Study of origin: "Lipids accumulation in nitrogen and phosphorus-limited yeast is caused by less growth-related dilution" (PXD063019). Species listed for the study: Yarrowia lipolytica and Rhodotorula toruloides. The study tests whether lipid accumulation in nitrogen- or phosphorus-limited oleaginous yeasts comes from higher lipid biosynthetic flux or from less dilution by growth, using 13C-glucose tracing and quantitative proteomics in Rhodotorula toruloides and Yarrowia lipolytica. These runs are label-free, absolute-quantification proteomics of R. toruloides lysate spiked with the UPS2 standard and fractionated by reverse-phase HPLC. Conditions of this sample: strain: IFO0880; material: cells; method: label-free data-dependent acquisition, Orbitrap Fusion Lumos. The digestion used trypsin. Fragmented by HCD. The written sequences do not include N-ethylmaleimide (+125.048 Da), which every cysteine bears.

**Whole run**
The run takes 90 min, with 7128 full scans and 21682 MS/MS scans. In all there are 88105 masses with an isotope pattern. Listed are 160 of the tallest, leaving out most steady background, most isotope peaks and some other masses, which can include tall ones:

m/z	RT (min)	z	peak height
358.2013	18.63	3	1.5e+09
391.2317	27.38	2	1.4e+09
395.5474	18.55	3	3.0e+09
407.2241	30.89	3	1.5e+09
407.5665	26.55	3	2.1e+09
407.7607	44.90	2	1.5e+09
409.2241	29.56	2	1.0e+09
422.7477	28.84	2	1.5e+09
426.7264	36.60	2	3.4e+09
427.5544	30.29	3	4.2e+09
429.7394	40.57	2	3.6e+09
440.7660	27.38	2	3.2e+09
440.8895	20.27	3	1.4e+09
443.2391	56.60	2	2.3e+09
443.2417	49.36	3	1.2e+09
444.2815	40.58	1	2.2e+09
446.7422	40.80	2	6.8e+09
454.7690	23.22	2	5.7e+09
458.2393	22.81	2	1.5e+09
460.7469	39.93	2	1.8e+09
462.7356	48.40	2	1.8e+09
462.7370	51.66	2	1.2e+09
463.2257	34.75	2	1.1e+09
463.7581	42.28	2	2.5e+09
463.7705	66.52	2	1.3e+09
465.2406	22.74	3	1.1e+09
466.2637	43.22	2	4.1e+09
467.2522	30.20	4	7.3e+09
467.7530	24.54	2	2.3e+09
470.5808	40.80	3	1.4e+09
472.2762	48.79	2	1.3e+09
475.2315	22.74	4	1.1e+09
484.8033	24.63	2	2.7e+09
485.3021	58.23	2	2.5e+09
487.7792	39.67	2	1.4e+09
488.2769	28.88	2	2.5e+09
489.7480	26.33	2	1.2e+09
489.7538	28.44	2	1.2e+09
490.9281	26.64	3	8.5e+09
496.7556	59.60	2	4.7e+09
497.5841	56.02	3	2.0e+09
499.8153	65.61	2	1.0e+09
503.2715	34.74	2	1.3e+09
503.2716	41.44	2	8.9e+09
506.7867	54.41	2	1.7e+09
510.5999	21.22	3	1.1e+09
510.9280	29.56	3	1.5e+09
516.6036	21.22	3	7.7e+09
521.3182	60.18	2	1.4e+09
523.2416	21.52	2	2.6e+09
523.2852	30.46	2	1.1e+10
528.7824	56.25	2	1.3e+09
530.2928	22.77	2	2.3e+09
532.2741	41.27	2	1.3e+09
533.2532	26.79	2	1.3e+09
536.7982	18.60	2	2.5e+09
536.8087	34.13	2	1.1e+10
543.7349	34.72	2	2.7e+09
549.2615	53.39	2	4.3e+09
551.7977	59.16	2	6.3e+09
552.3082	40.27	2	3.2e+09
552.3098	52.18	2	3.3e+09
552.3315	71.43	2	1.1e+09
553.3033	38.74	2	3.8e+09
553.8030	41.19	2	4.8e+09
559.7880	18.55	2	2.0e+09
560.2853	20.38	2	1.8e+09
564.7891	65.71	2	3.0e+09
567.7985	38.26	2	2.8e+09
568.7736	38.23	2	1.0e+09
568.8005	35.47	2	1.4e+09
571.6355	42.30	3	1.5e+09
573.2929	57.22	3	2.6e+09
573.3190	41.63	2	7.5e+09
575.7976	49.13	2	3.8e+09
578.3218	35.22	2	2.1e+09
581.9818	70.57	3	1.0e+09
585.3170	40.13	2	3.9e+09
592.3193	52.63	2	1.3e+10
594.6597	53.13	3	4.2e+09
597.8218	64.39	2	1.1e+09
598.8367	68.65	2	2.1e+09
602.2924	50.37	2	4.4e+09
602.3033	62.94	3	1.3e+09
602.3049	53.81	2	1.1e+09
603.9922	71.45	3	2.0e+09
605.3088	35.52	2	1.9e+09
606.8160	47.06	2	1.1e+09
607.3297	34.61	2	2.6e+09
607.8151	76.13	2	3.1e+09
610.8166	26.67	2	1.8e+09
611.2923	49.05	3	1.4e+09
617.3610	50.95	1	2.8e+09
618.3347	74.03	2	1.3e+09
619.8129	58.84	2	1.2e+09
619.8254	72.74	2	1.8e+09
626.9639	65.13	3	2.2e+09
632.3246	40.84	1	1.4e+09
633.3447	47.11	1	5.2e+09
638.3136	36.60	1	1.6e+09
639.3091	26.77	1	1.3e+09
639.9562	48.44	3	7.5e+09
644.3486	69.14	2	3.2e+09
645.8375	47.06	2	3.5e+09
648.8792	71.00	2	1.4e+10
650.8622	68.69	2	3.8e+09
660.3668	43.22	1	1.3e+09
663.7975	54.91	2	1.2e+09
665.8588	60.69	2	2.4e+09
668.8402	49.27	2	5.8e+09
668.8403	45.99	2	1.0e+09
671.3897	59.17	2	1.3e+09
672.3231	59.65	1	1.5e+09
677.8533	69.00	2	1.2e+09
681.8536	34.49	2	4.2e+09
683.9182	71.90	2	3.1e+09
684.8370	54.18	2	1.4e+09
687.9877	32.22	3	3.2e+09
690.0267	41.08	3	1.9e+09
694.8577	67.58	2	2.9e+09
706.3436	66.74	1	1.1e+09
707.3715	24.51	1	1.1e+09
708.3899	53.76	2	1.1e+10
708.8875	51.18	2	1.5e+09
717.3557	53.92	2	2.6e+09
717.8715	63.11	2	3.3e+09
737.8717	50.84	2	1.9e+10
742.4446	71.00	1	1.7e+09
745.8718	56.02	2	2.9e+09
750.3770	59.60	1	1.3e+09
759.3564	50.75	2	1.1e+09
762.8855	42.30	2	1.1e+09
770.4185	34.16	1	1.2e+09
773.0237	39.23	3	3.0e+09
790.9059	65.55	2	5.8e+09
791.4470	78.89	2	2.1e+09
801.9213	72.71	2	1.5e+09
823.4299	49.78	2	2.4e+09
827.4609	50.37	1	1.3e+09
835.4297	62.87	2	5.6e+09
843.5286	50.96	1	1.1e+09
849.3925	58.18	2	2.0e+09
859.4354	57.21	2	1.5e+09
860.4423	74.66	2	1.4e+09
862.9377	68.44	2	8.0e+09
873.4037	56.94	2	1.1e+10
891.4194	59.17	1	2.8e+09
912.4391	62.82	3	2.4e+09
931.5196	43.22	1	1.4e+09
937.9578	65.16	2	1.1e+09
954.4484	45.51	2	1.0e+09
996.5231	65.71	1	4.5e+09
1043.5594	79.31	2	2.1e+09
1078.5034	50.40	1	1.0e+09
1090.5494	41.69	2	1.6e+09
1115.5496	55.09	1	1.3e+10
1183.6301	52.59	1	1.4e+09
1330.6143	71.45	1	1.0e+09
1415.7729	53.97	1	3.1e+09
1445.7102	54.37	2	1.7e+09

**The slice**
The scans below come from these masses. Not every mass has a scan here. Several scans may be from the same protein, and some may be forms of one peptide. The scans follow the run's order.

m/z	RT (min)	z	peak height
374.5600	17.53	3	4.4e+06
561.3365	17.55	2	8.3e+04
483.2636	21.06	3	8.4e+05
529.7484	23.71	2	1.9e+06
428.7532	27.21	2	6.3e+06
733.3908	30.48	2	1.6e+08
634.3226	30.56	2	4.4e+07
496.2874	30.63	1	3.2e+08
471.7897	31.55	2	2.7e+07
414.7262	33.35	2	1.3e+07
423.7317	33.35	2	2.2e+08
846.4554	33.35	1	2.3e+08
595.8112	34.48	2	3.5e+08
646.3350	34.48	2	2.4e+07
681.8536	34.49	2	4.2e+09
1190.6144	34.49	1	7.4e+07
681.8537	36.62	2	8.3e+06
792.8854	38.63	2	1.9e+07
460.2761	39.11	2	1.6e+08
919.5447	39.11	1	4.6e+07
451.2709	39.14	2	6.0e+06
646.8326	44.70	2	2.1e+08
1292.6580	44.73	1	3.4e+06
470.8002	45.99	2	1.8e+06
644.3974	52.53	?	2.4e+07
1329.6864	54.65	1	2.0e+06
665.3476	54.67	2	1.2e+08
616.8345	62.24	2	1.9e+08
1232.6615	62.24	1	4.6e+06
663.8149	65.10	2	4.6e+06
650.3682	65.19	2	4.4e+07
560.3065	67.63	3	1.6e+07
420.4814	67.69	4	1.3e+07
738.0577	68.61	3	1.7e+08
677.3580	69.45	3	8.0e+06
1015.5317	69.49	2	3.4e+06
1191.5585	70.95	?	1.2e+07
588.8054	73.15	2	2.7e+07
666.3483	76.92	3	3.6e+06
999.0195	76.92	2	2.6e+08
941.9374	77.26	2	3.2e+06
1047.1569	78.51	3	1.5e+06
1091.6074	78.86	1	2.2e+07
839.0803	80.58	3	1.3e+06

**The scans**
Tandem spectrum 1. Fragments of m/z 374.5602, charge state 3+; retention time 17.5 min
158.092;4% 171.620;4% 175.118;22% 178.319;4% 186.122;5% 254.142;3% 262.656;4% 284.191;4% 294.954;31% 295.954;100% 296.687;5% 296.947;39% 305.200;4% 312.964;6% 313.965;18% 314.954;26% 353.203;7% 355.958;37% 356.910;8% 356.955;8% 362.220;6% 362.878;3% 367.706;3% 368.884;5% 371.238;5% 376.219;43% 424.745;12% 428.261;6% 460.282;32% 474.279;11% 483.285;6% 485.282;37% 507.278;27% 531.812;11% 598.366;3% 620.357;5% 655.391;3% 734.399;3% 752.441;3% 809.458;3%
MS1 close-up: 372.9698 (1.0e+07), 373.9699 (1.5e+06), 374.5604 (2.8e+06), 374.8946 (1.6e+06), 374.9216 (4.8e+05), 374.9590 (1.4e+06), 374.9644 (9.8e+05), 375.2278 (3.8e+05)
Matched peaks:
376.219 b8++
485.282 y5
507.278 b5-NH3
175.118 y1
424.745 b9++
474.279 b10++
353.203 b3-NH3
483.285 y10++
428.261 y4
186.122 y3++
368.884 prec-NH3+++
371.238 y3
620.357 b6-NH3
158.092 y1-NH3
262.656 b5++
809.458 y9
254.142 b5-NH3++
734.399 b8-NH3
655.391 y7
367.706 b8-NH3++
752.441 y8
598.366 y6
Candidate: RRGPGIGGPVR
Estimated probability: 99%
Lower-ranked matches: none found

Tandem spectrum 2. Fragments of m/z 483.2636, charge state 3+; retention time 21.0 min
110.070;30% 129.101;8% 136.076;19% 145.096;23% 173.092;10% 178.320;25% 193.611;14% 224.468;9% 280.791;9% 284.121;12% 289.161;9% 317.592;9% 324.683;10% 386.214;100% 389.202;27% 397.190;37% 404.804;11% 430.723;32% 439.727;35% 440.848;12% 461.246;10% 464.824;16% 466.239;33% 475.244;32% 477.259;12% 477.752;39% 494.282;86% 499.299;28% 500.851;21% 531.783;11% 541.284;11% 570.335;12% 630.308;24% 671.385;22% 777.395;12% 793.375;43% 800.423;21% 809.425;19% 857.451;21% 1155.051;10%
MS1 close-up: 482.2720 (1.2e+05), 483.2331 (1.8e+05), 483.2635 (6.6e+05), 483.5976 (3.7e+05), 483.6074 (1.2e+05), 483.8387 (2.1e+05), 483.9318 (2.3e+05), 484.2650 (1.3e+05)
Matched peaks:
386.214 y4
494.282 b4
477.752 y10++
439.727 b8++
466.239 b9-H2O++
430.723 b8-H2O++
475.244 b9++
110.070 imm H
499.299 y5
389.202 b7++
145.096 internal TA-CO
671.385 y7
857.451 y9
800.423 y8
193.611 y4++
284.121 internal PGE
777.395 b7
477.259 prec-H2O+++
570.335 y6
531.783 b10++
324.683 b6++
173.092 internal TA
289.161 y3
Candidate: LRSHPGETALPGGR
Estimated probability: 99%
Lower-ranked matches: none found

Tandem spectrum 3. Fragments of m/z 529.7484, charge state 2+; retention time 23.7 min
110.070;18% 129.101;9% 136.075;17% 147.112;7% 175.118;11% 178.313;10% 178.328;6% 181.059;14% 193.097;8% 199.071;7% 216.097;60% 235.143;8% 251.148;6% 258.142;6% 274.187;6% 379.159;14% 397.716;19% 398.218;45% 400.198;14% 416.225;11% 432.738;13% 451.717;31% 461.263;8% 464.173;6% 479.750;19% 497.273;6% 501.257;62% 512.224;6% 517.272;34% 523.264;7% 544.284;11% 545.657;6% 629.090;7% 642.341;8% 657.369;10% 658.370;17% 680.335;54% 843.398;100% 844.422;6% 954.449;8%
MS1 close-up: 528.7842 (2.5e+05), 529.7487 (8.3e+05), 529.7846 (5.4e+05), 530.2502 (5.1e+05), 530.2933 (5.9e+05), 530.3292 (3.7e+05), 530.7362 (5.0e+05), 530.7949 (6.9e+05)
Matched peaks:
843.398 y7
216.097 b2
680.335 y6
517.272 y5
136.075 imm Y
379.159 b3
175.118 y1
199.071 b2-NH3
274.187 y2
Candidate: SQYYGGEVR
Estimated probability: 99%
Lower-ranked matches: none found

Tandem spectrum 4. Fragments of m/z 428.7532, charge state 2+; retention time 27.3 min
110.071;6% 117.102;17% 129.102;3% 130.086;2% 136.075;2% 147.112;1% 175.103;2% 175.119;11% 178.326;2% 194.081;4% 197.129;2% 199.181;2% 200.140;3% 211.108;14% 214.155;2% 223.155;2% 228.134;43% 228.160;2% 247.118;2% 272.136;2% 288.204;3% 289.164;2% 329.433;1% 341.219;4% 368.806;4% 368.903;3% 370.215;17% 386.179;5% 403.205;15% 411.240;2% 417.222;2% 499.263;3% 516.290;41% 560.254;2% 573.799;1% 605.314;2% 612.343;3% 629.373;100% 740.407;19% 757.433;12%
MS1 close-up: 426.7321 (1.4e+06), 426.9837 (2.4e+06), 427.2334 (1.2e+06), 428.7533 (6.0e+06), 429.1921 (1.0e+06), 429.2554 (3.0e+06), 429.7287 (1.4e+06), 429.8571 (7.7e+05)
Matched peaks:
629.373 y5
228.134 b2
516.290 y4
740.407 y6-NH3
403.205 y3
211.108 b2-NH3
757.433 y6
175.119 y1
386.179 y3-NH3
341.219 b3
612.343 y5-NH3
499.263 y4-NH3
200.140 a2
272.136 y2-NH3
289.164 y2
Candidate: VQIINNR
Estimated probability: 99%
Lower-ranked matches: none found

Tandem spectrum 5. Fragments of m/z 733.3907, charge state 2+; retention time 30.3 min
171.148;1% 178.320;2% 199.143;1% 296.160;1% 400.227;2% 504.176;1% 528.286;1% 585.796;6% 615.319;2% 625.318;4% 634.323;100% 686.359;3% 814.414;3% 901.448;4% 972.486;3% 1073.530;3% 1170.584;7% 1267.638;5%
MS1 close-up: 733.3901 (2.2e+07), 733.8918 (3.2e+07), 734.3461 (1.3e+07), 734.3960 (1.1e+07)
Matched peaks:
634.323 y15++
1170.584 y14
585.796 y14++
1267.638 y15
625.318 y15-H2O++
901.448 y11
972.486 y12
1073.530 y13
814.414 y10
686.359 y8
615.319 y7
400.227 y4
528.286 y6
171.148 a2
296.160 internal PPT
199.143 b2
Candidate: VVPPTASGAASGAPAGR
Estimated probability: 99%
Lower-ranked matches: none found

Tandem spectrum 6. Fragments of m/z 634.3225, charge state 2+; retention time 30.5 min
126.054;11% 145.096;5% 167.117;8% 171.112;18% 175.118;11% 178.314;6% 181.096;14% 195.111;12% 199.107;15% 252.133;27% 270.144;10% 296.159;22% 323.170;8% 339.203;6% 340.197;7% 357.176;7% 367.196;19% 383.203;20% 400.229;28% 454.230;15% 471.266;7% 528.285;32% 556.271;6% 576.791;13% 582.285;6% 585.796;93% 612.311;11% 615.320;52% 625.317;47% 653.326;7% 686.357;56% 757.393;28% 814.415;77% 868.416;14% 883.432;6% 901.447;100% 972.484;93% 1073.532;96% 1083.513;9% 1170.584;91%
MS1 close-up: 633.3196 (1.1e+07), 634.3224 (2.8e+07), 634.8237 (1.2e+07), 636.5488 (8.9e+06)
Against scan 5, the neutral mass is about 198.14 Da lighter. Shared peaks include scan 5's y7, y8, y10, y11, y12, y13, y14 and y14++.
Matched peaks:
901.447 y11
1073.532 y13
972.484 y12
585.796 y14++
1170.584 y14
814.415 y10
686.357 y8
615.320 y7
625.317 prec-H2O++
528.285 y6
400.229 y4
757.393 y9
252.133 internal PTA-H2O
296.159 b3
383.203 y4-NH3
367.196 b4
171.112 internal PT-CO
199.107 internal PT
454.230 b5
181.096 internal PT-H2O
868.416 b11
576.791 y14-H2O++
195.111 b2
175.118 y1
270.144 internal PTA
167.117 a2
357.176 internal PTAS
653.326 b8
471.266 y5
883.432 y11-H2O
339.203 a4
582.285 b7
Candidate: PPTASGAASGAPAGR
Estimated probability: 99%
Lower-ranked matches: none found

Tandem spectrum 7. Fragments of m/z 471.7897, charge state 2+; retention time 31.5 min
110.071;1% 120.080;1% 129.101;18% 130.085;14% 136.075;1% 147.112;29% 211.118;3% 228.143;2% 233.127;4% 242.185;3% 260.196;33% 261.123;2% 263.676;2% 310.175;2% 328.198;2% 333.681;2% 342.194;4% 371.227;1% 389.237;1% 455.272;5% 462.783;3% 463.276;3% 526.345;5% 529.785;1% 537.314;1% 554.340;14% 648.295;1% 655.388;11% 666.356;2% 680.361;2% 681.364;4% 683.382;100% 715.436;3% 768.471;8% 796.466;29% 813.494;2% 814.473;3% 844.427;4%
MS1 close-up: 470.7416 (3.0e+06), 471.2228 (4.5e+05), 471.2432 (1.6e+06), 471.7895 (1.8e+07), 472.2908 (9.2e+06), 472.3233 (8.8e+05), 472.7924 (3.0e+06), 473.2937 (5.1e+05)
Matched peaks:
683.382 b6
260.196 y2
147.112 y1
796.466 b7
129.101 y1-H2O
554.340 b5
130.085 y1-NH3
655.388 a6
768.471 a7
526.345 a5
455.272 b4
342.194 b6++
715.436 y6
242.185 y2-H2O
463.276 prec-NH3++
211.118 b2-NH3
462.783 prec-H2O++
333.681 b6-NH3++
666.356 b6-NH3
228.143 b2
371.227 y3-H2O
389.237 y3
537.314 b5-NH3
Candidate: ARLNVEIK
Estimated probability: 99%
Lower-ranked matches: none found

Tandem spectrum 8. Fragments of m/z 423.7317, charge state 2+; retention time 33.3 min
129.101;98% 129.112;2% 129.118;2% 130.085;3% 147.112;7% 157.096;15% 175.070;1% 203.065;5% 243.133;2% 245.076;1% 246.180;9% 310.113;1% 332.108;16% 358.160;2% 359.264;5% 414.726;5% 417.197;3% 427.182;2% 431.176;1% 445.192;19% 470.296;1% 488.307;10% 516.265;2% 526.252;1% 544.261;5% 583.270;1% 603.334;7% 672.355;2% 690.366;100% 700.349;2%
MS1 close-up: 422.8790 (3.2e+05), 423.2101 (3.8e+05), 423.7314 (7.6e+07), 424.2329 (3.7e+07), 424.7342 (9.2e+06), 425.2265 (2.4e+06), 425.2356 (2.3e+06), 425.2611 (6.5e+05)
Matched peaks:
690.366 y6
129.101 a2
445.192 internal SDEL
332.108 internal SDE
157.096 b2
488.307 y4
246.180 y2
147.112 y1
603.334 y5
359.264 y3
203.065 internal SD
414.726 prec-H2O++
130.085 y1-NH3
700.349 b7
358.160 internal DEL
672.355 y6-H2O
243.133 internal EL
245.076 internal DE
583.270 b6-H2O
431.176 internal VSDE
470.296 y4-H2O
175.070 internal SD-CO
Candidate: GVSDELVK
Estimated probability: 99%
Lower-ranked matches: none found

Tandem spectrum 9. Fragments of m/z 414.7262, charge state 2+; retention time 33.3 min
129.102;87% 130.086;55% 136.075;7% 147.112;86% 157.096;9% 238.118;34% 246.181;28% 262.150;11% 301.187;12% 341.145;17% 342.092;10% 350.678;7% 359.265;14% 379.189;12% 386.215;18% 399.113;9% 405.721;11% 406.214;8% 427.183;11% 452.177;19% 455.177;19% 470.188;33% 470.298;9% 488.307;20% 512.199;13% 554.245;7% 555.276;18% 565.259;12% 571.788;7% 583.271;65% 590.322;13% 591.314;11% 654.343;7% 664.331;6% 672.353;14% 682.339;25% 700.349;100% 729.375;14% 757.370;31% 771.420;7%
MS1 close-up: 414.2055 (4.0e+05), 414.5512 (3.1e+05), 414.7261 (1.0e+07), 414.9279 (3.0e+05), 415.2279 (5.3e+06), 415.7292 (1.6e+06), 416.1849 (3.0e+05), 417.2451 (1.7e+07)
Matched peaks:
129.102 a2
147.112 y1
583.271 b6
130.086 y1-NH3
470.188 b5
246.181 y2
682.339 b7
488.307 y4
452.177 b5-H2O
386.215 y7++
555.276 a6
341.145 b4
672.353 y6
359.265 y3
565.259 b6-H2O
427.183 internal SD(-h2o)EL
405.721 prec-H2O++
157.096 b2
470.298 y4-H2O
406.214 prec-NH3++
654.343 y6-H2O
771.420 y7
664.331 b7-H2O
Candidate: GVSD(-h2o)ELVK
Estimated probability: 50%
Lower-ranked matches: GVS(-h2o)DELVK, probability 40%
The doubt is over which residue is modified.

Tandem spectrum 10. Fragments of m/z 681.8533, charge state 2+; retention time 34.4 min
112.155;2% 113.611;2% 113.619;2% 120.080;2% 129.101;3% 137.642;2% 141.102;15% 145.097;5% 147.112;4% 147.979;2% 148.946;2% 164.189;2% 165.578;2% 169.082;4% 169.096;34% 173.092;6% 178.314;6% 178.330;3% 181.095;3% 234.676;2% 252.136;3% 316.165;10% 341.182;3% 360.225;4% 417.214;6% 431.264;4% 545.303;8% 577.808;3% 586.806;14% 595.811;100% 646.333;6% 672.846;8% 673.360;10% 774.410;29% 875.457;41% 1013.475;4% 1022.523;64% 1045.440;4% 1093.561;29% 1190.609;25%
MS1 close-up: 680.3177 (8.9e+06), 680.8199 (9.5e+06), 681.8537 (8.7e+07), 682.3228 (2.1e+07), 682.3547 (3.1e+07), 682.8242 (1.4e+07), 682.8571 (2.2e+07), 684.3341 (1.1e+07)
Matched peaks:
595.811 y12++
1022.523 y10
875.457 y9
169.096 internal PA
774.410 y8
1093.561 y11
1190.609 y12
141.102 internal PA-CO
586.806 y12-H2O++
316.165 internal PAF
673.360 y7
672.846 prec-H2O++
545.303 y6
173.092 b2
646.333 y13++
417.214 internal TPAF
145.097 a2
147.112 y1
431.264 y5
360.225 y4
252.136 b3-H2O
341.182 b4
129.101 y1-H2O
120.080 imm F
Candidate: ATPAFTTQNAGGVK
Estimated probability: 99%
Lower-ranked matches: none found

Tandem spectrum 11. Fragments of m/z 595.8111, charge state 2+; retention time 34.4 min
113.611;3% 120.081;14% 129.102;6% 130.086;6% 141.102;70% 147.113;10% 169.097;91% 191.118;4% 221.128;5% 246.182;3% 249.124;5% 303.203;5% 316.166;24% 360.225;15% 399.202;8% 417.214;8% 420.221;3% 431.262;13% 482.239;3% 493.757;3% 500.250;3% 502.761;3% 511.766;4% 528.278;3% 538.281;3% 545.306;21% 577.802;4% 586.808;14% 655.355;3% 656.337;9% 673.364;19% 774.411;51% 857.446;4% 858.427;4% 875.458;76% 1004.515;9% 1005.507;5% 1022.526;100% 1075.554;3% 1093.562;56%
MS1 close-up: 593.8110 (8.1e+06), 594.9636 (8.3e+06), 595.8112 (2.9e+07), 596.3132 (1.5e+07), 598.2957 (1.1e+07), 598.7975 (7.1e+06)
Against scan 10, the neutral mass is about 172.08 Da lighter. The two peak together, so the shorter may have broken off the longer in the ion source. Shared peaks include that scan's y4, y5, y6, y7, y8, y9, y10 and y11. Shifted by that mass: scan 10's b4 to 169.097 (b2 here).
Matched peaks:
1022.526 y10
169.097 b2
875.458 y9
141.102 a2
1093.562 y11
774.411 y8
316.166 b3
545.306 y6
673.364 y7
360.225 y4
120.081 imm F
586.808 prec-H2O++
431.262 y5
147.113 y1
656.337 y7-NH3
1004.515 y10-H2O
417.214 b4
399.202 b4-H2O
130.086 y1-NH3
129.102 y1-H2O
303.203 y3
221.128 internal FT-CO
1005.507 y10-NH3
249.124 internal FT
857.446 y9-H2O
858.427 y9-NH3
511.766 y10++
1075.554 y11-H2O
500.250 b5-H2O
502.761 y10-H2O++
528.278 y6-NH3
246.182 y2
538.281 y11-H2O++
Candidate: PAFTTQNAGGVK
Estimated probability: 99%
Lower-ranked matches: none found

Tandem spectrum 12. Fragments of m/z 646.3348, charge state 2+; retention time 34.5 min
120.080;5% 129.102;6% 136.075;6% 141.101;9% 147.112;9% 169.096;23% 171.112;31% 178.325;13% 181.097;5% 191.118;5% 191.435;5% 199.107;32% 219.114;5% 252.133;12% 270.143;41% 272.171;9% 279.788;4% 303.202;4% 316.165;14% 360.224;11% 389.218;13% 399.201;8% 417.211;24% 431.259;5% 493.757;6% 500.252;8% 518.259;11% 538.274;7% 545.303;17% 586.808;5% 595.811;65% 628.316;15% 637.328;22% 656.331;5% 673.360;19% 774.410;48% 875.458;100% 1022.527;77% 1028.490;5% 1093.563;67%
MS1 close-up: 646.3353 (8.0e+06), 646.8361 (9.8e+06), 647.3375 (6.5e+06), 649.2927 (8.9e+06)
Against scan 10, the neutral mass is about 71.04 Da lighter. The two peak together, so the shorter may have broken off the longer in the ion source. The peaks in common include that scan's y5, y6, y7, y8, y9, y10, y11 and y12++. Moved by the same mass: that scan's b4 to 270.143 (b3 here).
Matched peaks:
875.458 y9
1022.527 y10
1093.563 y11
595.811 y12++
774.410 y8
270.143 b3
199.107 b2
171.112 a2
417.211 b4
169.096 internal PA
637.328 prec-H2O++
673.360 y7
545.303 y6
316.165 internal PAF
389.218 a4
252.133 b3-H2O
518.259 b5
360.224 y4
147.112 y1
141.101 internal PA-CO
500.252 b5-H2O
399.201 b4-H2O
538.274 y11-H2O++
129.102 y1-H2O
431.259 y5
120.080 imm F
656.331 y7-NH3
219.114 internal AF
1028.490 b11-H2O
191.118 internal AF-CO
586.808 y12-H2O++
181.097 b2-H2O
303.202 y3
Candidate: TPAFTTQNAGGVK
Estimated probability: 99%
Lower-ranked matches: none found

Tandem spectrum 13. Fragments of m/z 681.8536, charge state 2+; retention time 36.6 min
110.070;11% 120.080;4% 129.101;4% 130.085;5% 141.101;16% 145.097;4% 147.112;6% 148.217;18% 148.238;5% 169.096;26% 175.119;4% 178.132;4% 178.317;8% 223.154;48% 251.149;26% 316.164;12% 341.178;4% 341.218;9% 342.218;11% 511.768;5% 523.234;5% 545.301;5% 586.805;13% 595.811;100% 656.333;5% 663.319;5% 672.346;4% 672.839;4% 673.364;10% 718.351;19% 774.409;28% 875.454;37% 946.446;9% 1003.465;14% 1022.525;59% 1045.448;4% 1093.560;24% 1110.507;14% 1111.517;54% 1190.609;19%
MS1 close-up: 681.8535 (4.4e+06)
Same precursor as scan 10, but 2 min later. Recurring here: scan 10's y6, y7, y8, y9, y10, y11, y12 and y12++.
Matched peaks:
595.811 y12++
1022.525 y10
875.454 y9
774.409 y8
169.096 internal PA
1093.560 y11
1190.609 y12
141.101 internal PA-CO
586.805 y12-H2O++
316.164 internal PAF
673.364 y7
147.112 y1
130.085 y1-NH3
511.768 y10++
545.301 y6
656.333 y7-NH3
341.178 b4
129.101 y1-H2O
145.097 a2
120.080 imm F
672.839 prec-H2O++
Candidate: ATPAFTTQNAGGVK
Estimated probability: 99%
Lower-ranked matches: none found

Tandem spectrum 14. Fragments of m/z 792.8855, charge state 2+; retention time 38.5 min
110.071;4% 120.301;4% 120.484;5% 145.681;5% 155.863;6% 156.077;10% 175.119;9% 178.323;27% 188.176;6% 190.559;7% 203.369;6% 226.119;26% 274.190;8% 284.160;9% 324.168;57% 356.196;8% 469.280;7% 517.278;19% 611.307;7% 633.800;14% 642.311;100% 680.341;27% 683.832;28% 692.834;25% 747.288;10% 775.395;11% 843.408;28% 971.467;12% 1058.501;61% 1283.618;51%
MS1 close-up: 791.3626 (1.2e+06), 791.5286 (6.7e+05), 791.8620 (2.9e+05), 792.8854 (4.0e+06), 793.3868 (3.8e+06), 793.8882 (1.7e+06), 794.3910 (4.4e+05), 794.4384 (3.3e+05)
Relative to scan 3, the neutral mass is about 526.27 Da heavier. The peaks in common include scan 3's y1, y2, y5, y6 and y7.
Matched peaks:
642.311 y11++
1058.501 y9
1283.618 y11
843.408 y7
683.832 y12-H2O++
680.341 y6
226.119 internal PQ
692.834 y12++
517.278 y5
633.800 y11-NH3++
971.467 y8
175.119 y1
284.160 b3-H2O
274.190 y2
Candidate: ISTPQSQYYGGEVR
Estimated probability: 99%
Lower-ranked matches: none found

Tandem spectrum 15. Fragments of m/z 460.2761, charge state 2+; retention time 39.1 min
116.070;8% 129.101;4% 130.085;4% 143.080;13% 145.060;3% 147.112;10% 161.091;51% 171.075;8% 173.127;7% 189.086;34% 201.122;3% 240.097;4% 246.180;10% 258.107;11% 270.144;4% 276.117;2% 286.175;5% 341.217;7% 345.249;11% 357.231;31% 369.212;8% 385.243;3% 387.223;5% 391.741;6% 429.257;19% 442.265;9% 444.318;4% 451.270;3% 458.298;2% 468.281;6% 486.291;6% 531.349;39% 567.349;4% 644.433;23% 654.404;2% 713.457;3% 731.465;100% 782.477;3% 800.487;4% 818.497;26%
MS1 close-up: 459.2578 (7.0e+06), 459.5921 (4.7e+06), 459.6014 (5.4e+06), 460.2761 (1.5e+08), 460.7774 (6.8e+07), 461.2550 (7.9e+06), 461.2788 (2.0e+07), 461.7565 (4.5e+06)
Matched peaks:
731.465 y7
161.091 a2
531.349 y5
189.086 b2
357.231 y7-H2O++
818.497 y8
644.433 y6
258.107 b3-H2O
345.249 y3
246.180 y2
147.112 y1
171.075 b2-H2O
173.127 internal SI-CO
387.223 internal SISV
286.175 internal SVV
800.487 y8-H2O
444.318 y4
130.085 y1-NH3
129.101 y1-H2O
713.457 y7-H2O
201.122 internal SI
451.270 prec-H2O++
385.243 internal SVVV
276.117 b3
Candidate: TSSISVVVK
Estimated probability: 99%
Lower-ranked matches: none found

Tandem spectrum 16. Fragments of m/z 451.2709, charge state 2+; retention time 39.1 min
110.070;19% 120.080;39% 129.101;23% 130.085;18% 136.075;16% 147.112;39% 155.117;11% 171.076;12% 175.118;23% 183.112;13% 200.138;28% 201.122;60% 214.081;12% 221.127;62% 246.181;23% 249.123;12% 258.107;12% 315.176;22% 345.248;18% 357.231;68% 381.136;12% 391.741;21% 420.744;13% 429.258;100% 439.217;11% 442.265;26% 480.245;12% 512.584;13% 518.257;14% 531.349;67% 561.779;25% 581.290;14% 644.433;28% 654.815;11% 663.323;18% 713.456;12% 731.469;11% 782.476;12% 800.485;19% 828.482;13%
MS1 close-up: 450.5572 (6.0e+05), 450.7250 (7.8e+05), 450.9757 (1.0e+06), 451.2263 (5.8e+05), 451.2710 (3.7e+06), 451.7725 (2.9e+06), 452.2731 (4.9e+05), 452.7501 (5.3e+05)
Relative to scan 15, the neutral mass is about 18.01 Da lighter. The peaks in common include that scan's y1, y2, y3, y5, y6 and y7. Moved by the same mass: that scan's b2 to 171.076, b3 to 258.107, y8 to 800.485.
Matched peaks:
357.231 y7-H2O++
531.349 y5
147.112 y1
644.433 y6
442.265 prec-H2O++
129.101 y1-H2O
246.181 y2
391.741 y8-H2O++
800.485 y8
130.085 y1-NH3
345.248 y3
258.107 b3
782.476 y8-H2O
171.076 b2
713.456 y7-H2O
731.469 y7
Candidate: TS(-h2o)SISVVVK
Estimated probability: 75%
Lower-ranked matches: TSS(-h2o)ISVVVK, probability 5%; T(-h2o)SSISVVVK, probability 5%
The doubt is over which residue is modified.

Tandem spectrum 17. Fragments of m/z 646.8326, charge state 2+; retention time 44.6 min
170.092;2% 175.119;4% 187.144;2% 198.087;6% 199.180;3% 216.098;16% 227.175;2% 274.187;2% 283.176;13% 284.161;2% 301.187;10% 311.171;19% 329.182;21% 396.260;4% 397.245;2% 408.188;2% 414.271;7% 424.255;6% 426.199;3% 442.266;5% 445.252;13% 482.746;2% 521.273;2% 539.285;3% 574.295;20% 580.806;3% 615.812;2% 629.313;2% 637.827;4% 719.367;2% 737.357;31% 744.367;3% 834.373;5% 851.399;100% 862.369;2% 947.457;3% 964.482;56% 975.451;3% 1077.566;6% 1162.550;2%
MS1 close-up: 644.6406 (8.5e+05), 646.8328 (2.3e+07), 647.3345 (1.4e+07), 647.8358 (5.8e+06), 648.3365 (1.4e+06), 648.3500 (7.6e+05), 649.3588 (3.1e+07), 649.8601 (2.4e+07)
Matched peaks:
851.399 y7
964.482 y8
737.357 y6
329.182 b4
574.295 y5
311.171 b4-H2O
216.098 b3
445.252 y4
301.187 a4
414.271 a5
424.255 b5-H2O
198.087 b3-H2O
1077.566 y9
834.373 y7-NH3
442.266 b5
637.827 prec-H2O++
175.119 y1
539.285 y9++
199.180 internal LI-CO
426.199 y7++
947.457 y8-NH3
580.806 y10-H2O++
274.187 y2
227.175 internal LI
719.367 b7
482.746 y8++
Candidate: GGTLINYEGNVR
Estimated probability: 99%
Lower-ranked matches: none found

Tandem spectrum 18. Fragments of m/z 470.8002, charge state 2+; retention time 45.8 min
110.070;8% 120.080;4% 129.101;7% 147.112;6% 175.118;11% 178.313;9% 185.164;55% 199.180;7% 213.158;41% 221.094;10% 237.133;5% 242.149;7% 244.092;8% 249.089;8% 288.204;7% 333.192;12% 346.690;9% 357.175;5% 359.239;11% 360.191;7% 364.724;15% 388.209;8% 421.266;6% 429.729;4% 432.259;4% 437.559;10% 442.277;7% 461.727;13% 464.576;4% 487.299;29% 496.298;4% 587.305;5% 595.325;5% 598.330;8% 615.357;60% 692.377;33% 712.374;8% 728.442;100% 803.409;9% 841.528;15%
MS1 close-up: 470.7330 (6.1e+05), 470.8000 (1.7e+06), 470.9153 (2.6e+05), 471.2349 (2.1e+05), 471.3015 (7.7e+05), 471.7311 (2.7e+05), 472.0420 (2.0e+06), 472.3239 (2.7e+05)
Matched peaks:
728.442 y6
615.357 y5
185.164 a2
213.158 b2
487.299 y4
364.724 y6++
841.528 y7
175.118 y1
359.239 y3
598.330 y5-NH3
242.149 internal IQ
288.204 y2
421.266 y7++
Candidate: VLIQQALR
Estimated probability: 99%
Lower-ranked matches: none found

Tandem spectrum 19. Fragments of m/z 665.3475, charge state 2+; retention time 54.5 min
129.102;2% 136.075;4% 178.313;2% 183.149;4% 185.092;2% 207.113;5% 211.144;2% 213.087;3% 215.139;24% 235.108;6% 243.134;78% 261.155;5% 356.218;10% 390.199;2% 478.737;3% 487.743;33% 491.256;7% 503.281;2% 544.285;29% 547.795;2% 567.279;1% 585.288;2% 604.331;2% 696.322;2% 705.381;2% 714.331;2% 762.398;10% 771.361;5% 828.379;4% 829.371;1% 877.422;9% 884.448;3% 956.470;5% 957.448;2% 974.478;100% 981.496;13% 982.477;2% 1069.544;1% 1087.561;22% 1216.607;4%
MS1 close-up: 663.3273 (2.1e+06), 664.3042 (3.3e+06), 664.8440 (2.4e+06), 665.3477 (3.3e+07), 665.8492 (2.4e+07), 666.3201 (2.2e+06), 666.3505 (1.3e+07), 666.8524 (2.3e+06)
Matched peaks:
974.478 y9
243.134 b2
487.743 y9++
544.285 y10++
215.139 a2
1087.561 y10
356.218 b3
762.398 y7
877.422 y8
956.470 y9-H2O
261.155 y2
1216.607 y11
183.149 internal LP-CO
478.737 y9-H2O++
213.087 internal PD
957.448 y9-NH3
585.288 internal PDGTTL
604.331 y5
211.144 internal LP
390.199 y3
705.381 y6
129.102 y1-H2O
503.281 y4
185.092 internal PD-CO
1069.544 b10
Candidate: IELPDGTTLENK
Estimated probability: 99%
Lower-ranked matches: none found

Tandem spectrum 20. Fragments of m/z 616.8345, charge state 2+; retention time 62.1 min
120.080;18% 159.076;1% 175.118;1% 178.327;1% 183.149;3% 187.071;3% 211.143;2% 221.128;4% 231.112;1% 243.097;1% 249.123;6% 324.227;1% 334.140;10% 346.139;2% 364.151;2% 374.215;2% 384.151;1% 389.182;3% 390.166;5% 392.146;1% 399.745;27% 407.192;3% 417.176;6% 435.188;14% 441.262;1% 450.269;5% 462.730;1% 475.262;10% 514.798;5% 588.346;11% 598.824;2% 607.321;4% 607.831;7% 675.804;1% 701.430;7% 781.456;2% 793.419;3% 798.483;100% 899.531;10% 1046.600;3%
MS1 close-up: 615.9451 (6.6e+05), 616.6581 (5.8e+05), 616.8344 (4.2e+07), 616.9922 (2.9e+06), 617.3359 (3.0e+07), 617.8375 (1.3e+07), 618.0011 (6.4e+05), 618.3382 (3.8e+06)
Matched peaks:
798.483 y7
399.745 y7++
120.080 imm F
435.188 b4
588.346 y5
899.531 y8
334.140 b3
475.262 y4
701.430 y6
607.831 prec-H2O++
249.123 internal FT
417.176 b4-H2O
450.269 y8++
514.798 y9-H2O++
221.128 internal FT-CO
1046.600 y9
407.192 a4
187.071 b2
183.149 internal PL-CO
211.143 internal PL
374.215 y3
346.139 internal DFT-H2O
364.151 internal DFT
781.456 y7-NH3
231.112 internal FT-H2O
159.076 a2
175.118 y1
441.262 y8-H2O++
324.227 internal PLL
Candidate: ADFTPLLTQAR
Estimated probability: 99%
Lower-ranked matches: none found

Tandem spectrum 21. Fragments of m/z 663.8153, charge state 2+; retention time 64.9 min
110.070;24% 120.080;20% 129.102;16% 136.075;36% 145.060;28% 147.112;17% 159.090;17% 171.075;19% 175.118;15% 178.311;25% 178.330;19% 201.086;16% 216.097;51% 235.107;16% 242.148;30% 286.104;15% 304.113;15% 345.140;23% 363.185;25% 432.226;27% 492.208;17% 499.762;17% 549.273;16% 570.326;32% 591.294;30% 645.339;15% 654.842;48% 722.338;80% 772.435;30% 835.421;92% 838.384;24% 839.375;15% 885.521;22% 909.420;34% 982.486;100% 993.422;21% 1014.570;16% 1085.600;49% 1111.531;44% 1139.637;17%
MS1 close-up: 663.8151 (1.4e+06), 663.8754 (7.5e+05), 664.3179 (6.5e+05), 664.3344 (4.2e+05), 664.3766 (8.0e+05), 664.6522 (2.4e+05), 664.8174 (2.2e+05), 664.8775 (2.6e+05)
Matched peaks:
982.486 y8
835.421 y7
722.338 y6
216.097 b3
1111.531 y9
591.294 y5
145.060 b2
363.185 y3
345.140 b4
120.080 imm F
147.112 y1
492.208 b5
129.102 y1-H2O
201.086 internal AE
Candidate: SGAEFLMEVTDK
Estimated probability: 99%
Lower-ranked matches: none found

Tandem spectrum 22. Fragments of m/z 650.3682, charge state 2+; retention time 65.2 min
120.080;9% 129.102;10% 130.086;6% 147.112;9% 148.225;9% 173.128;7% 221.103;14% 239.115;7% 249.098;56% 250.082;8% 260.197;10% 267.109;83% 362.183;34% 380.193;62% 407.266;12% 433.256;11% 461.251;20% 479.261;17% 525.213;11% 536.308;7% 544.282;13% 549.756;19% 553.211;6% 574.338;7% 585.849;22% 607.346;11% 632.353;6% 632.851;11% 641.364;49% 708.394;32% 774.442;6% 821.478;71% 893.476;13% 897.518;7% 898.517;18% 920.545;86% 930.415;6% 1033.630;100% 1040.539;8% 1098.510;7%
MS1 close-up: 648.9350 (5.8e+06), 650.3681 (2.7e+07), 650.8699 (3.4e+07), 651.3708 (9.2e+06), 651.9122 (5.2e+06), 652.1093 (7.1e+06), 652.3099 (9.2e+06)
Matched peaks:
1033.630 y9
920.545 y8
267.109 b2
821.478 y7
380.193 b3
249.098 b2-H2O
641.364 prec-H2O++
362.183 b3-H2O
708.394 y6
585.849 y10++
461.251 b4-H2O
479.261 b4
893.476 b8
407.266 y3
607.346 y5
260.197 y2
129.102 y1-H2O
147.112 y1
120.080 imm F
1040.539 b9
574.338 b5-H2O
536.308 y4
239.115 a2
130.086 y1-NH3
Candidate: EHLVLTAEFLK
Estimated probability: 99%
Lower-ranked matches: none found

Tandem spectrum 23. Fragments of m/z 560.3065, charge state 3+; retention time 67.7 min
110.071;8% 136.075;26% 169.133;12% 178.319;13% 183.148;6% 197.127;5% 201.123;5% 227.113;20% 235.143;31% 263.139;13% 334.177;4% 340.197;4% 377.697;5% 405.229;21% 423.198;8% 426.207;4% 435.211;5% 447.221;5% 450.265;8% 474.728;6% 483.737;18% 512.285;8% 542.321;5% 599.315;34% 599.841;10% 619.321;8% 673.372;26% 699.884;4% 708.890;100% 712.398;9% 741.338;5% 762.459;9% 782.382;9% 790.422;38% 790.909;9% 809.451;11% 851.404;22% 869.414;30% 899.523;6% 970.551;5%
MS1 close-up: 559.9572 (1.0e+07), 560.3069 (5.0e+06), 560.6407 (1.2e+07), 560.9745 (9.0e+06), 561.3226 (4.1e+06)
Matched peaks:
708.890 y12++
790.422 y13++
235.143 a2
136.075 imm Y
673.372 y11++
263.139 b2
599.841 y10++
762.459 y6
110.071 imm H
450.265 y7++
899.523 y7
970.551 y8
542.321 y9++
447.221 internal AFDL
334.177 b3
699.884 y12-H2O++
Candidate: VYAFDLAHQLAFRK
Estimated probability: 99%
Lower-ranked matches: none found
Likely co-fragmented peptide: DLGHPVYSPLSTAIHA (3+), giving y2 227.113, y3 340.197, b4 423.198, y5 512.285, y6 599.315, b6 619.321, y7 712.398, b7 782.382, y8 809.451, b8 869.414

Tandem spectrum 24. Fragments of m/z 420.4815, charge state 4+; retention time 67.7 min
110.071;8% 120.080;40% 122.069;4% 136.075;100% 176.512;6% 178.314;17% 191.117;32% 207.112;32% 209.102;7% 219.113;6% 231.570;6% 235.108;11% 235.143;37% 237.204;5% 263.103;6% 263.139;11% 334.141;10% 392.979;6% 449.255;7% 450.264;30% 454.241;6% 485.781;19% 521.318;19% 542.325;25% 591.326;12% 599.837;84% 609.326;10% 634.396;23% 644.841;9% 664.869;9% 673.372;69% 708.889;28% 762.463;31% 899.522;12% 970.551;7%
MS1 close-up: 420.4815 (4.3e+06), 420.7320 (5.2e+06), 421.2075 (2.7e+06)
Same neutral mass as scan 23, at another charge and at about the same time. The peaks in common include scan 23's y6, y7, y7++, y8, y9++, y10++, y11++ and y12++.
Matched peaks:
136.075 imm Y
599.837 y10++
673.372 y11++
120.080 imm F
235.143 a2
207.112 internal YA-CO
191.117 internal AF-CO
762.463 y6
450.264 y7++
708.889 y12++
542.325 y9++
634.396 y5
485.781 y8++
521.318 y4
591.326 y10-NH3++
899.522 y7
263.139 b2
235.108 internal YA
334.141 internal AFD
110.071 imm H
970.551 y8
449.255 y11+++
209.102 internal AH
219.113 internal AF
263.103 internal FD
Candidate: VYAFDLAHQLAFRK
Estimated probability: 99%
Lower-ranked matches: none found

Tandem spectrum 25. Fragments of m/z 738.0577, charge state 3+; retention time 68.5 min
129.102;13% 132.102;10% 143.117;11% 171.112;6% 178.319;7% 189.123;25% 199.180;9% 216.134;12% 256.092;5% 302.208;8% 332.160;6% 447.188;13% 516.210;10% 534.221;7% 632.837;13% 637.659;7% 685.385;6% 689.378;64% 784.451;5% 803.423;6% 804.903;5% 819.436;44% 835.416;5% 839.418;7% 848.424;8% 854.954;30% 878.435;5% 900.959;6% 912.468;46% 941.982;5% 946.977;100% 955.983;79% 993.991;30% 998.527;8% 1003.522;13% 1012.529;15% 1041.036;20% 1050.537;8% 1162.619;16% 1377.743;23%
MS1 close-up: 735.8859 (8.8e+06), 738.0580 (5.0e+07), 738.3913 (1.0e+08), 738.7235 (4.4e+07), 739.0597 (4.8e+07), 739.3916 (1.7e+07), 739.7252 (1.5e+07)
Matched peaks:
946.977 b19-H2O++
955.983 b19++
689.378 b14++
912.468 b18++
819.436 b16++
854.954 b17++
189.123 y2
1377.743 b14
1041.036 b21++
1012.529 b20++
447.188 internal PYAD
632.837 b13++
1003.522 b20-H2O++
216.134 b2
132.102 y1
302.208 y3
534.221 internal PYADS
171.112 y2-H2O
332.160 internal PYA
685.385 b7
835.416 y8
784.451 b8
941.982 y19-NH3++
Candidate: SKPTTVAVGNTHALPYADSLGL
Estimated probability: 99%
Lower-ranked matches: none found

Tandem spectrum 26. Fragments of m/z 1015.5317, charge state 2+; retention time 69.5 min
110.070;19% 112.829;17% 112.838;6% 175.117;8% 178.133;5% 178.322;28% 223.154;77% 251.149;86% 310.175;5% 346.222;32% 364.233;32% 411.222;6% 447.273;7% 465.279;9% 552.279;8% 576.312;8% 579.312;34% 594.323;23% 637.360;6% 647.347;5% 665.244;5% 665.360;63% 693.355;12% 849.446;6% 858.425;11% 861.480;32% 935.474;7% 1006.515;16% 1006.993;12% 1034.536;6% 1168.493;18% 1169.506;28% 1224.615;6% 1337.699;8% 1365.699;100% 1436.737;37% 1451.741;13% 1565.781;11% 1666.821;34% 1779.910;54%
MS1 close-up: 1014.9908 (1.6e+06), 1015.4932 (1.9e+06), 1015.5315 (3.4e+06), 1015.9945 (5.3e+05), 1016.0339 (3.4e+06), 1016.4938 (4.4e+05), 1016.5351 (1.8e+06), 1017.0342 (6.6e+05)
Matched peaks:
1365.699 y12
251.149 b2
223.154 a2
665.360 b6
1779.910 y16
1436.737 y13
579.312 y5
1666.821 y15
364.233 b3
346.222 b3-H2O
594.323 b5
110.070 imm H
1006.515 prec-H2O++
1451.741 b13
693.355 y6
1565.781 y14
465.279 b4
576.312 b5-H2O
1337.699 b12
935.474 y8
447.273 b4-H2O
1224.615 b11
411.222 y3
637.360 a6
849.446 b8
647.347 b6-H2O
310.175 y2
Candidate: HIITEAPSFVELNPATYK
Estimated probability: 99%
Lower-ranked matches: none found

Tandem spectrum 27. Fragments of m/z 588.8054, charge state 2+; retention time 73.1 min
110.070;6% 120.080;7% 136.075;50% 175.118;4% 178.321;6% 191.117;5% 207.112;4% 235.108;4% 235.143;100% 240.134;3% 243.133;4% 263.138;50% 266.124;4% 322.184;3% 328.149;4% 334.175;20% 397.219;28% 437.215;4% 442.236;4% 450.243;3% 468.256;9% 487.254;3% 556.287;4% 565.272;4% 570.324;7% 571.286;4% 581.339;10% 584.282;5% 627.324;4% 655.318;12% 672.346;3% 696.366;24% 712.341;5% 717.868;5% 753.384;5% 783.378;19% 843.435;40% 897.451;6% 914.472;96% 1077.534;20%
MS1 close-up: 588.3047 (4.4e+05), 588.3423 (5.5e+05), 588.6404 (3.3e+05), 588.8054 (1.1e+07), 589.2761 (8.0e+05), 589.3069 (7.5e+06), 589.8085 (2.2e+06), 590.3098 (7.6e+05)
Relative to scan 24, this peptide measures about 502.30 Da lighter. The peaks in common include scan 24's b2. Shifted by that mass: scan 24's y7 to 397.219 (y3 here), y8 to 468.256 (y4 here).
Matched peaks:
235.143 a2
914.472 y8
263.138 b2
136.075 imm Y
843.435 y7
397.219 y3
696.366 y6
1077.534 y9
334.175 b3
581.339 y5
468.256 y4
120.080 imm F
897.451 y8-NH3
110.070 imm H
235.108 internal YA
207.112 internal YA-CO
243.133 y2-NH3
266.124 internal HQ
437.215 internal DLAH
450.243 y4-H2O
322.184 internal LAH
Candidate: VYAFDLAHQL
Estimated probability: 99%
Lower-ranked matches: none found

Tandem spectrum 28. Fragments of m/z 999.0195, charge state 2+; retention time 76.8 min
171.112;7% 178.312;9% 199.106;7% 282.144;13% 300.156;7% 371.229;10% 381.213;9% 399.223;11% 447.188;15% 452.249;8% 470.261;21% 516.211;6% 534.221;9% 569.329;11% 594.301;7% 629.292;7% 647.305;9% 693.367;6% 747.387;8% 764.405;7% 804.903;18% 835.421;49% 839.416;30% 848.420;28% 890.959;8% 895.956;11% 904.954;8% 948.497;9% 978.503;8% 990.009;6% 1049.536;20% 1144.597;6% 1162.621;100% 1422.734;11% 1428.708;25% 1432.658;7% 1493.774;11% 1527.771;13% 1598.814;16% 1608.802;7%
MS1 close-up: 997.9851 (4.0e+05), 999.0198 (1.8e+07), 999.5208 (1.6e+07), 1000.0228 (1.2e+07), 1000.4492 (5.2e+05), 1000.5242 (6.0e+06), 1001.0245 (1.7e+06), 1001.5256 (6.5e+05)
Against scan 25, this peptide measures about 215.13 Da lighter. Recurring here: that scan's y8. Shifted by that mass, divided by the ion's charge: that scan's b7 to 470.261 (b5 here), b8 to 569.329 (b6 here), b14 to 1162.621 (b12 here), b17++ to 747.387 (b15++ here), b18++ to 804.903 (b16++ here).
Matched peaks:
1162.621 b12
835.421 y8
839.416 b17-H2O++
848.420 b17++
1428.708 y14
470.261 b5
1049.536 b11
804.903 b16++
1598.814 y16
447.188 internal PYAD
282.144 b3-H2O
1527.771 y15
1493.774 b15
399.223 b4
569.329 b6
1422.734 b14
895.956 b18-H2O++
371.229 y4-H2O
534.221 internal PYADS
948.497 y9
647.305 internal PYADSL
381.213 b4-H2O
452.249 b5-H2O
890.959 y18-H2O++
978.503 b10
904.954 b18++
747.387 b15++
1608.802 b16
199.106 b2
300.156 b3
171.112 a2
990.009 prec-H2O++
1144.597 b12-H2O
Candidate: PTTVAVGNTHALPYADSLGL
Estimated probability: 99%
Lower-ranked matches: none found

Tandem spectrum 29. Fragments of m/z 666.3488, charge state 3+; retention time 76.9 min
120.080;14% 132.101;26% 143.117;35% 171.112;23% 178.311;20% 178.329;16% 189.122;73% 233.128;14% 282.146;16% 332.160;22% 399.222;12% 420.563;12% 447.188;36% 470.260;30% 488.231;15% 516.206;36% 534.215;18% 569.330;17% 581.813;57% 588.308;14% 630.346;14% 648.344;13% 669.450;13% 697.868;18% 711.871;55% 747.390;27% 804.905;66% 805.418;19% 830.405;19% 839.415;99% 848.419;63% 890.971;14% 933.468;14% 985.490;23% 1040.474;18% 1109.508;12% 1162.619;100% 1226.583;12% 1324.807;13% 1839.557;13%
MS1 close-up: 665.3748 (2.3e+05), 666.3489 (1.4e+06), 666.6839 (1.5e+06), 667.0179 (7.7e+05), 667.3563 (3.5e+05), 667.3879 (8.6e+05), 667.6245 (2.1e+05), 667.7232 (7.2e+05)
The same neutral mass as scan 28, in a different charge state and at about the same time. Recurring here: that scan's b4, b5, b6, b12, b15++, b16++ and b17++.
Matched peaks:
1162.619 b12
839.415 b17-H2O++
189.122 y2
804.905 b16++
848.419 b17++
581.813 b12++
711.871 b14++
447.188 internal PYAD
470.260 b5
747.390 b15++
132.101 y1
171.112 a2
332.160 internal PYA
534.215 internal PYADS
569.330 b6
282.146 b3-H2O
890.971 y18-H2O++
630.346 b13++
933.468 b19++
399.222 b4
Candidate: PTTVAVGNTHALPYADSLGL
Estimated probability: 99%
Lower-ranked matches: none found

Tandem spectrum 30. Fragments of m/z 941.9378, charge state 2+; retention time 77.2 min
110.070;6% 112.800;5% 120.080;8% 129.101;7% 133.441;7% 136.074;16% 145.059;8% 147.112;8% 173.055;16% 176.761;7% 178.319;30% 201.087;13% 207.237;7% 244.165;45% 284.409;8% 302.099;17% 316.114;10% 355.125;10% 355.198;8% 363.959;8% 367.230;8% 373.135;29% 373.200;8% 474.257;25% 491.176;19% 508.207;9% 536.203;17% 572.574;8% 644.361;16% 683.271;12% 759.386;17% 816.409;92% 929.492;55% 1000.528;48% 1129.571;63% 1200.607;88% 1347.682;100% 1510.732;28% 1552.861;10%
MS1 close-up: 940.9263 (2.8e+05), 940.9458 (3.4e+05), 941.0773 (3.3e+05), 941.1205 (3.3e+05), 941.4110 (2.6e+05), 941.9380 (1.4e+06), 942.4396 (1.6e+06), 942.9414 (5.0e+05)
Matched peaks:
1347.682 y13
816.409 y8
1200.607 y12
1129.571 y11
929.492 y9
1000.528 y10
244.165 y2
373.135 b4
1510.732 y14
474.257 y4
302.099 b3
759.386 y7
536.203 b5
136.074 imm Y
173.055 b2
644.361 y6
201.087 internal EA
683.271 b6
355.125 b4-H2O
316.114 internal DEA
508.207 a5
147.112 y1
355.198 y3-H2O
120.080 imm F
145.059 a2
129.101 y1-H2O
Candidate: GDEAYFAEALGDAVTQ(deam)PK
Estimated probability: 99%
Lower-ranked matches: none found

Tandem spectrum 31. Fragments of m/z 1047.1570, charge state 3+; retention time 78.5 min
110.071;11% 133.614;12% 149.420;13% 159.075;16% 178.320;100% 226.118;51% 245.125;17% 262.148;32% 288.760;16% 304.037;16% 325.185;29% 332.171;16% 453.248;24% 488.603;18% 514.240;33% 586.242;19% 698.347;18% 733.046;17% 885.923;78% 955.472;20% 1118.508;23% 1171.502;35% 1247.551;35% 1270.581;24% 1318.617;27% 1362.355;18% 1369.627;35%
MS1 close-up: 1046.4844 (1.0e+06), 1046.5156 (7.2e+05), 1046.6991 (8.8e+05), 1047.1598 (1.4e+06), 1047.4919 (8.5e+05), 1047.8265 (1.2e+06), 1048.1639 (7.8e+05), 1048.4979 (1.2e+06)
Matched peaks:
885.923 y15++
226.118 internal PQ
1247.551 y10
1369.627 b11
1171.502 b9
514.240 y4
262.148 y2
325.185 internal VPQ
1318.617 y11
1270.581 b10
453.248 internal PQVQ
1118.508 y9
955.472 y8
698.347 y6
245.125 b2
110.071 imm H
Candidate: FPVYEYNEEVVPQVQAEYEQAIHDSR
Estimated probability: 90%
Lower-ranked matches: none found

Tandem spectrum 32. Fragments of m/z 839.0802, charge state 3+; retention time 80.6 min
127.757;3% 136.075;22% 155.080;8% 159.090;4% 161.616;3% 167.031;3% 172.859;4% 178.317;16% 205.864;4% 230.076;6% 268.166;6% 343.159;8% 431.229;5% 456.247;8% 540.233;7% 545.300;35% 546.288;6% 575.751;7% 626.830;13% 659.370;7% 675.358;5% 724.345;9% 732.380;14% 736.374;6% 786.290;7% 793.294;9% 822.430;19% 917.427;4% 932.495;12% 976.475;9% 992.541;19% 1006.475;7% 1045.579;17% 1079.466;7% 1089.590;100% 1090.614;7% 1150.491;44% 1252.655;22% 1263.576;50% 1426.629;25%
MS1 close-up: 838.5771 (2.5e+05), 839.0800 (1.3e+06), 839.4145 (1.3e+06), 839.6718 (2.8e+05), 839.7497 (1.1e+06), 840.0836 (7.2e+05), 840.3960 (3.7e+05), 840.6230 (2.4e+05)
Matched peaks:
1089.590 y9
1263.576 b10
1150.491 b9
545.300 y9++
1426.629 b11
1252.655 y10
136.075 imm Y
822.430 y6
992.541 y8
626.830 y10++
976.475 b16-H2O++
155.080 internal PG
1079.466 b8
659.370 y5
540.233 b8++
575.751 b9++
268.166 internal PGL
546.288 y4
736.374 b6
431.229 internal IYPG
Candidate: HLTQQQCDAIYPGLYLEIER
Estimated probability: 90%
Lower-ranked matches: none found

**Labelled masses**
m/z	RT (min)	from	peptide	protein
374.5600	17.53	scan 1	RRGPGIGGPVR	Cytochrome b-c1 complex subunit 2, mitochondrial (A0A0K3CP13)
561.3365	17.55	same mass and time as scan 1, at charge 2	RRGPGIGGPVR	Cytochrome b-c1 complex subunit 2, mitochondrial (A0A0K3CP13)
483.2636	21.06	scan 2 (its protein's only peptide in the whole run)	LRSHPGETALPGGR	RHTO0S11e00826g1_1 (A0A061BEX2) (rests on one peptide)
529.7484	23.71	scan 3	SQYYGGEVR	Cytochrome b-c1 complex subunit 2, mitochondrial (A0A0K3CP13)
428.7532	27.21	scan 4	VQIINNR	RHTO0S01e10990g1_1 (A0A061AFS4)
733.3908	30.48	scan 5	VVPPTASGAASGAPAGR	UTP--glucose-1-phosphate uridylyltransferase (A0A0K3CVX1)
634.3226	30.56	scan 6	PPTASGAASGAPAGR	UTP--glucose-1-phosphate uridylyltransferase (A0A0K3CVX1)
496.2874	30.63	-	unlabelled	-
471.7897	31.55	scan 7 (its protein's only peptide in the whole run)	ARLNVEIK	mRNA transport regulator 3 (A0A0K3CCZ3) (rests on one peptide)
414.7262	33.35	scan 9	GVSD(-h2o)ELVK (site uncertain)	Cytochrome b-c1 complex subunit 2, mitochondrial (A0A0K3CP13)
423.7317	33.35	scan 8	GVSDELVK	Cytochrome b-c1 complex subunit 2, mitochondrial (A0A0K3CP13)
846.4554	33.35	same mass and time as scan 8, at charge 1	GVSDELVK	Cytochrome b-c1 complex subunit 2, mitochondrial (A0A0K3CP13)
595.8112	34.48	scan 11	PAFTTQNAGGVK	Cytochrome b-c1 complex subunit 2, mitochondrial (A0A0K3CP13)
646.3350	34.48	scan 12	TPAFTTQNAGGVK	Cytochrome b-c1 complex subunit 2, mitochondrial (A0A0K3CP13)
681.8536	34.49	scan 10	ATPAFTTQNAGGVK	Cytochrome b-c1 complex subunit 2, mitochondrial (A0A0K3CP13)
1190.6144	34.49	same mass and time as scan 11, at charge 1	PAFTTQNAGGVK	Cytochrome b-c1 complex subunit 2, mitochondrial (A0A0K3CP13)
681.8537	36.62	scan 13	ATPAFTTQNAGGVK	Cytochrome b-c1 complex subunit 2, mitochondrial (A0A0K3CP13)
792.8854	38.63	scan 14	ISTPQSQYYGGEVR	Cytochrome b-c1 complex subunit 2, mitochondrial (A0A0K3CP13)
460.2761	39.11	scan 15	TSSISVVVK	Cytochrome b-c1 complex subunit 2, mitochondrial (A0A0K3CP13)
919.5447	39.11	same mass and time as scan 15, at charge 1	TSSISVVVK	Cytochrome b-c1 complex subunit 2, mitochondrial (A0A0K3CP13)
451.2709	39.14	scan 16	TS(-h2o)SISVVVK (site uncertain)	Cytochrome b-c1 complex subunit 2, mitochondrial (A0A0K3CP13)
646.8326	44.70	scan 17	GGTLINYEGNVR	UTP--glucose-1-phosphate uridylyltransferase (A0A0K3CVX1)
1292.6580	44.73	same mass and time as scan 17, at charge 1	GGTLINYEGNVR	UTP--glucose-1-phosphate uridylyltransferase (A0A0K3CVX1)
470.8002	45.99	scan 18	VLIQQALR	Cytochrome b-c1 complex subunit 2, mitochondrial (A0A0K3CP13)
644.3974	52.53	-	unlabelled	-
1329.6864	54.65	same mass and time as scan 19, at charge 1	IELPDGTTLENK	UTP--glucose-1-phosphate uridylyltransferase (A0A0K3CVX1)
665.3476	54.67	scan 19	IELPDGTTLENK	UTP--glucose-1-phosphate uridylyltransferase (A0A0K3CVX1)
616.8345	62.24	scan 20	ADFTPLLTQAR	UTP--glucose-1-phosphate uridylyltransferase (A0A0K3CVX1)
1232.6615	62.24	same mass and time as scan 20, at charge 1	ADFTPLLTQAR	UTP--glucose-1-phosphate uridylyltransferase (A0A0K3CVX1)
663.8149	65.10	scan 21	SGAEFLMEVTDK	UTP--glucose-1-phosphate uridylyltransferase (A0A0K3CVX1)
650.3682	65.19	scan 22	EHLVLTAEFLK	Cytochrome b-c1 complex subunit 2, mitochondrial (A0A0K3CP13)
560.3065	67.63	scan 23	VYAFDLAHQLAFRK	Cytochrome b-c1 complex subunit 2, mitochondrial (A0A0K3CP13)
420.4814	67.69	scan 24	VYAFDLAHQLAFRK	Cytochrome b-c1 complex subunit 2, mitochondrial (A0A0K3CP13)
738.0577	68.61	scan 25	SKPTTVAVGNTHALPYADSLGL	a variant or close relative of Cytochrome b-c1 complex subunit 2, mitochondrial (A0A0K3CP13)
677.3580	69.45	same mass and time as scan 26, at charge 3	HIITEAPSFVELNPATYK	Cytochrome b-c1 complex subunit 2, mitochondrial (A0A0K3CP13)
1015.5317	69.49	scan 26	HIITEAPSFVELNPATYK	Cytochrome b-c1 complex subunit 2, mitochondrial (A0A0K3CP13)
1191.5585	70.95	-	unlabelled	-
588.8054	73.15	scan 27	VYAFDLAHQL	Cytochrome b-c1 complex subunit 2, mitochondrial (A0A0K3CP13)
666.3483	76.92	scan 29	PTTVAVGNTHALPYADSLGL	a variant or close relative of Cytochrome b-c1 complex subunit 2, mitochondrial (A0A0K3CP13)
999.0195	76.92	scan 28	PTTVAVGNTHALPYADSLGL	a variant or close relative of Cytochrome b-c1 complex subunit 2, mitochondrial (A0A0K3CP13)
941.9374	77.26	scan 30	GDEAYFAEALGDAVTQ(deam)PK	Cytochrome b-c1 complex subunit 2, mitochondrial (A0A0K3CP13)
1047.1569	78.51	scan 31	FPVYEYNEEVVPQVQAEYEQAIHDSR	Cytochrome b-c1 complex subunit 2, mitochondrial (A0A0K3CP13)
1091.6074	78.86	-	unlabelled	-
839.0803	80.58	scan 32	HLTQQQCDAIYPGLYLEIER	RHTO0S01e10990g1_1 (A0A061AFS4)

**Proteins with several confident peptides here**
- Scans 1, 3, 8, 9, 10, 11, 12, 13, 14, 15, 16, 18, 22, 23, 24, 25, 26, 27, 28, 29, 30 and 31: 17 peptides of Cytochrome b-c1 complex subunit 2, mitochondrial (FGENESH: predicted gene_17.68, A0A0K3CP13) or of its close relatives.
- Scans 4 and 32: 2 peptides of RHTO0S01e10990g1_1 (RHTO0S_01e10990g, A0A061AFS4). These scans cover residues 146-165 and 192-198 of its 492 residues.
- Scans 5, 6, 17, 19, 20 and 21: 6 peptides of UTP--glucose-1-phosphate uridylyltransferase (FGENESH: predicted gene_17.195, A0A0K3CVX1). These scans cover residues 262-273, 280-291, 474-485, 619-629 and 792-808 of its 1046 residues.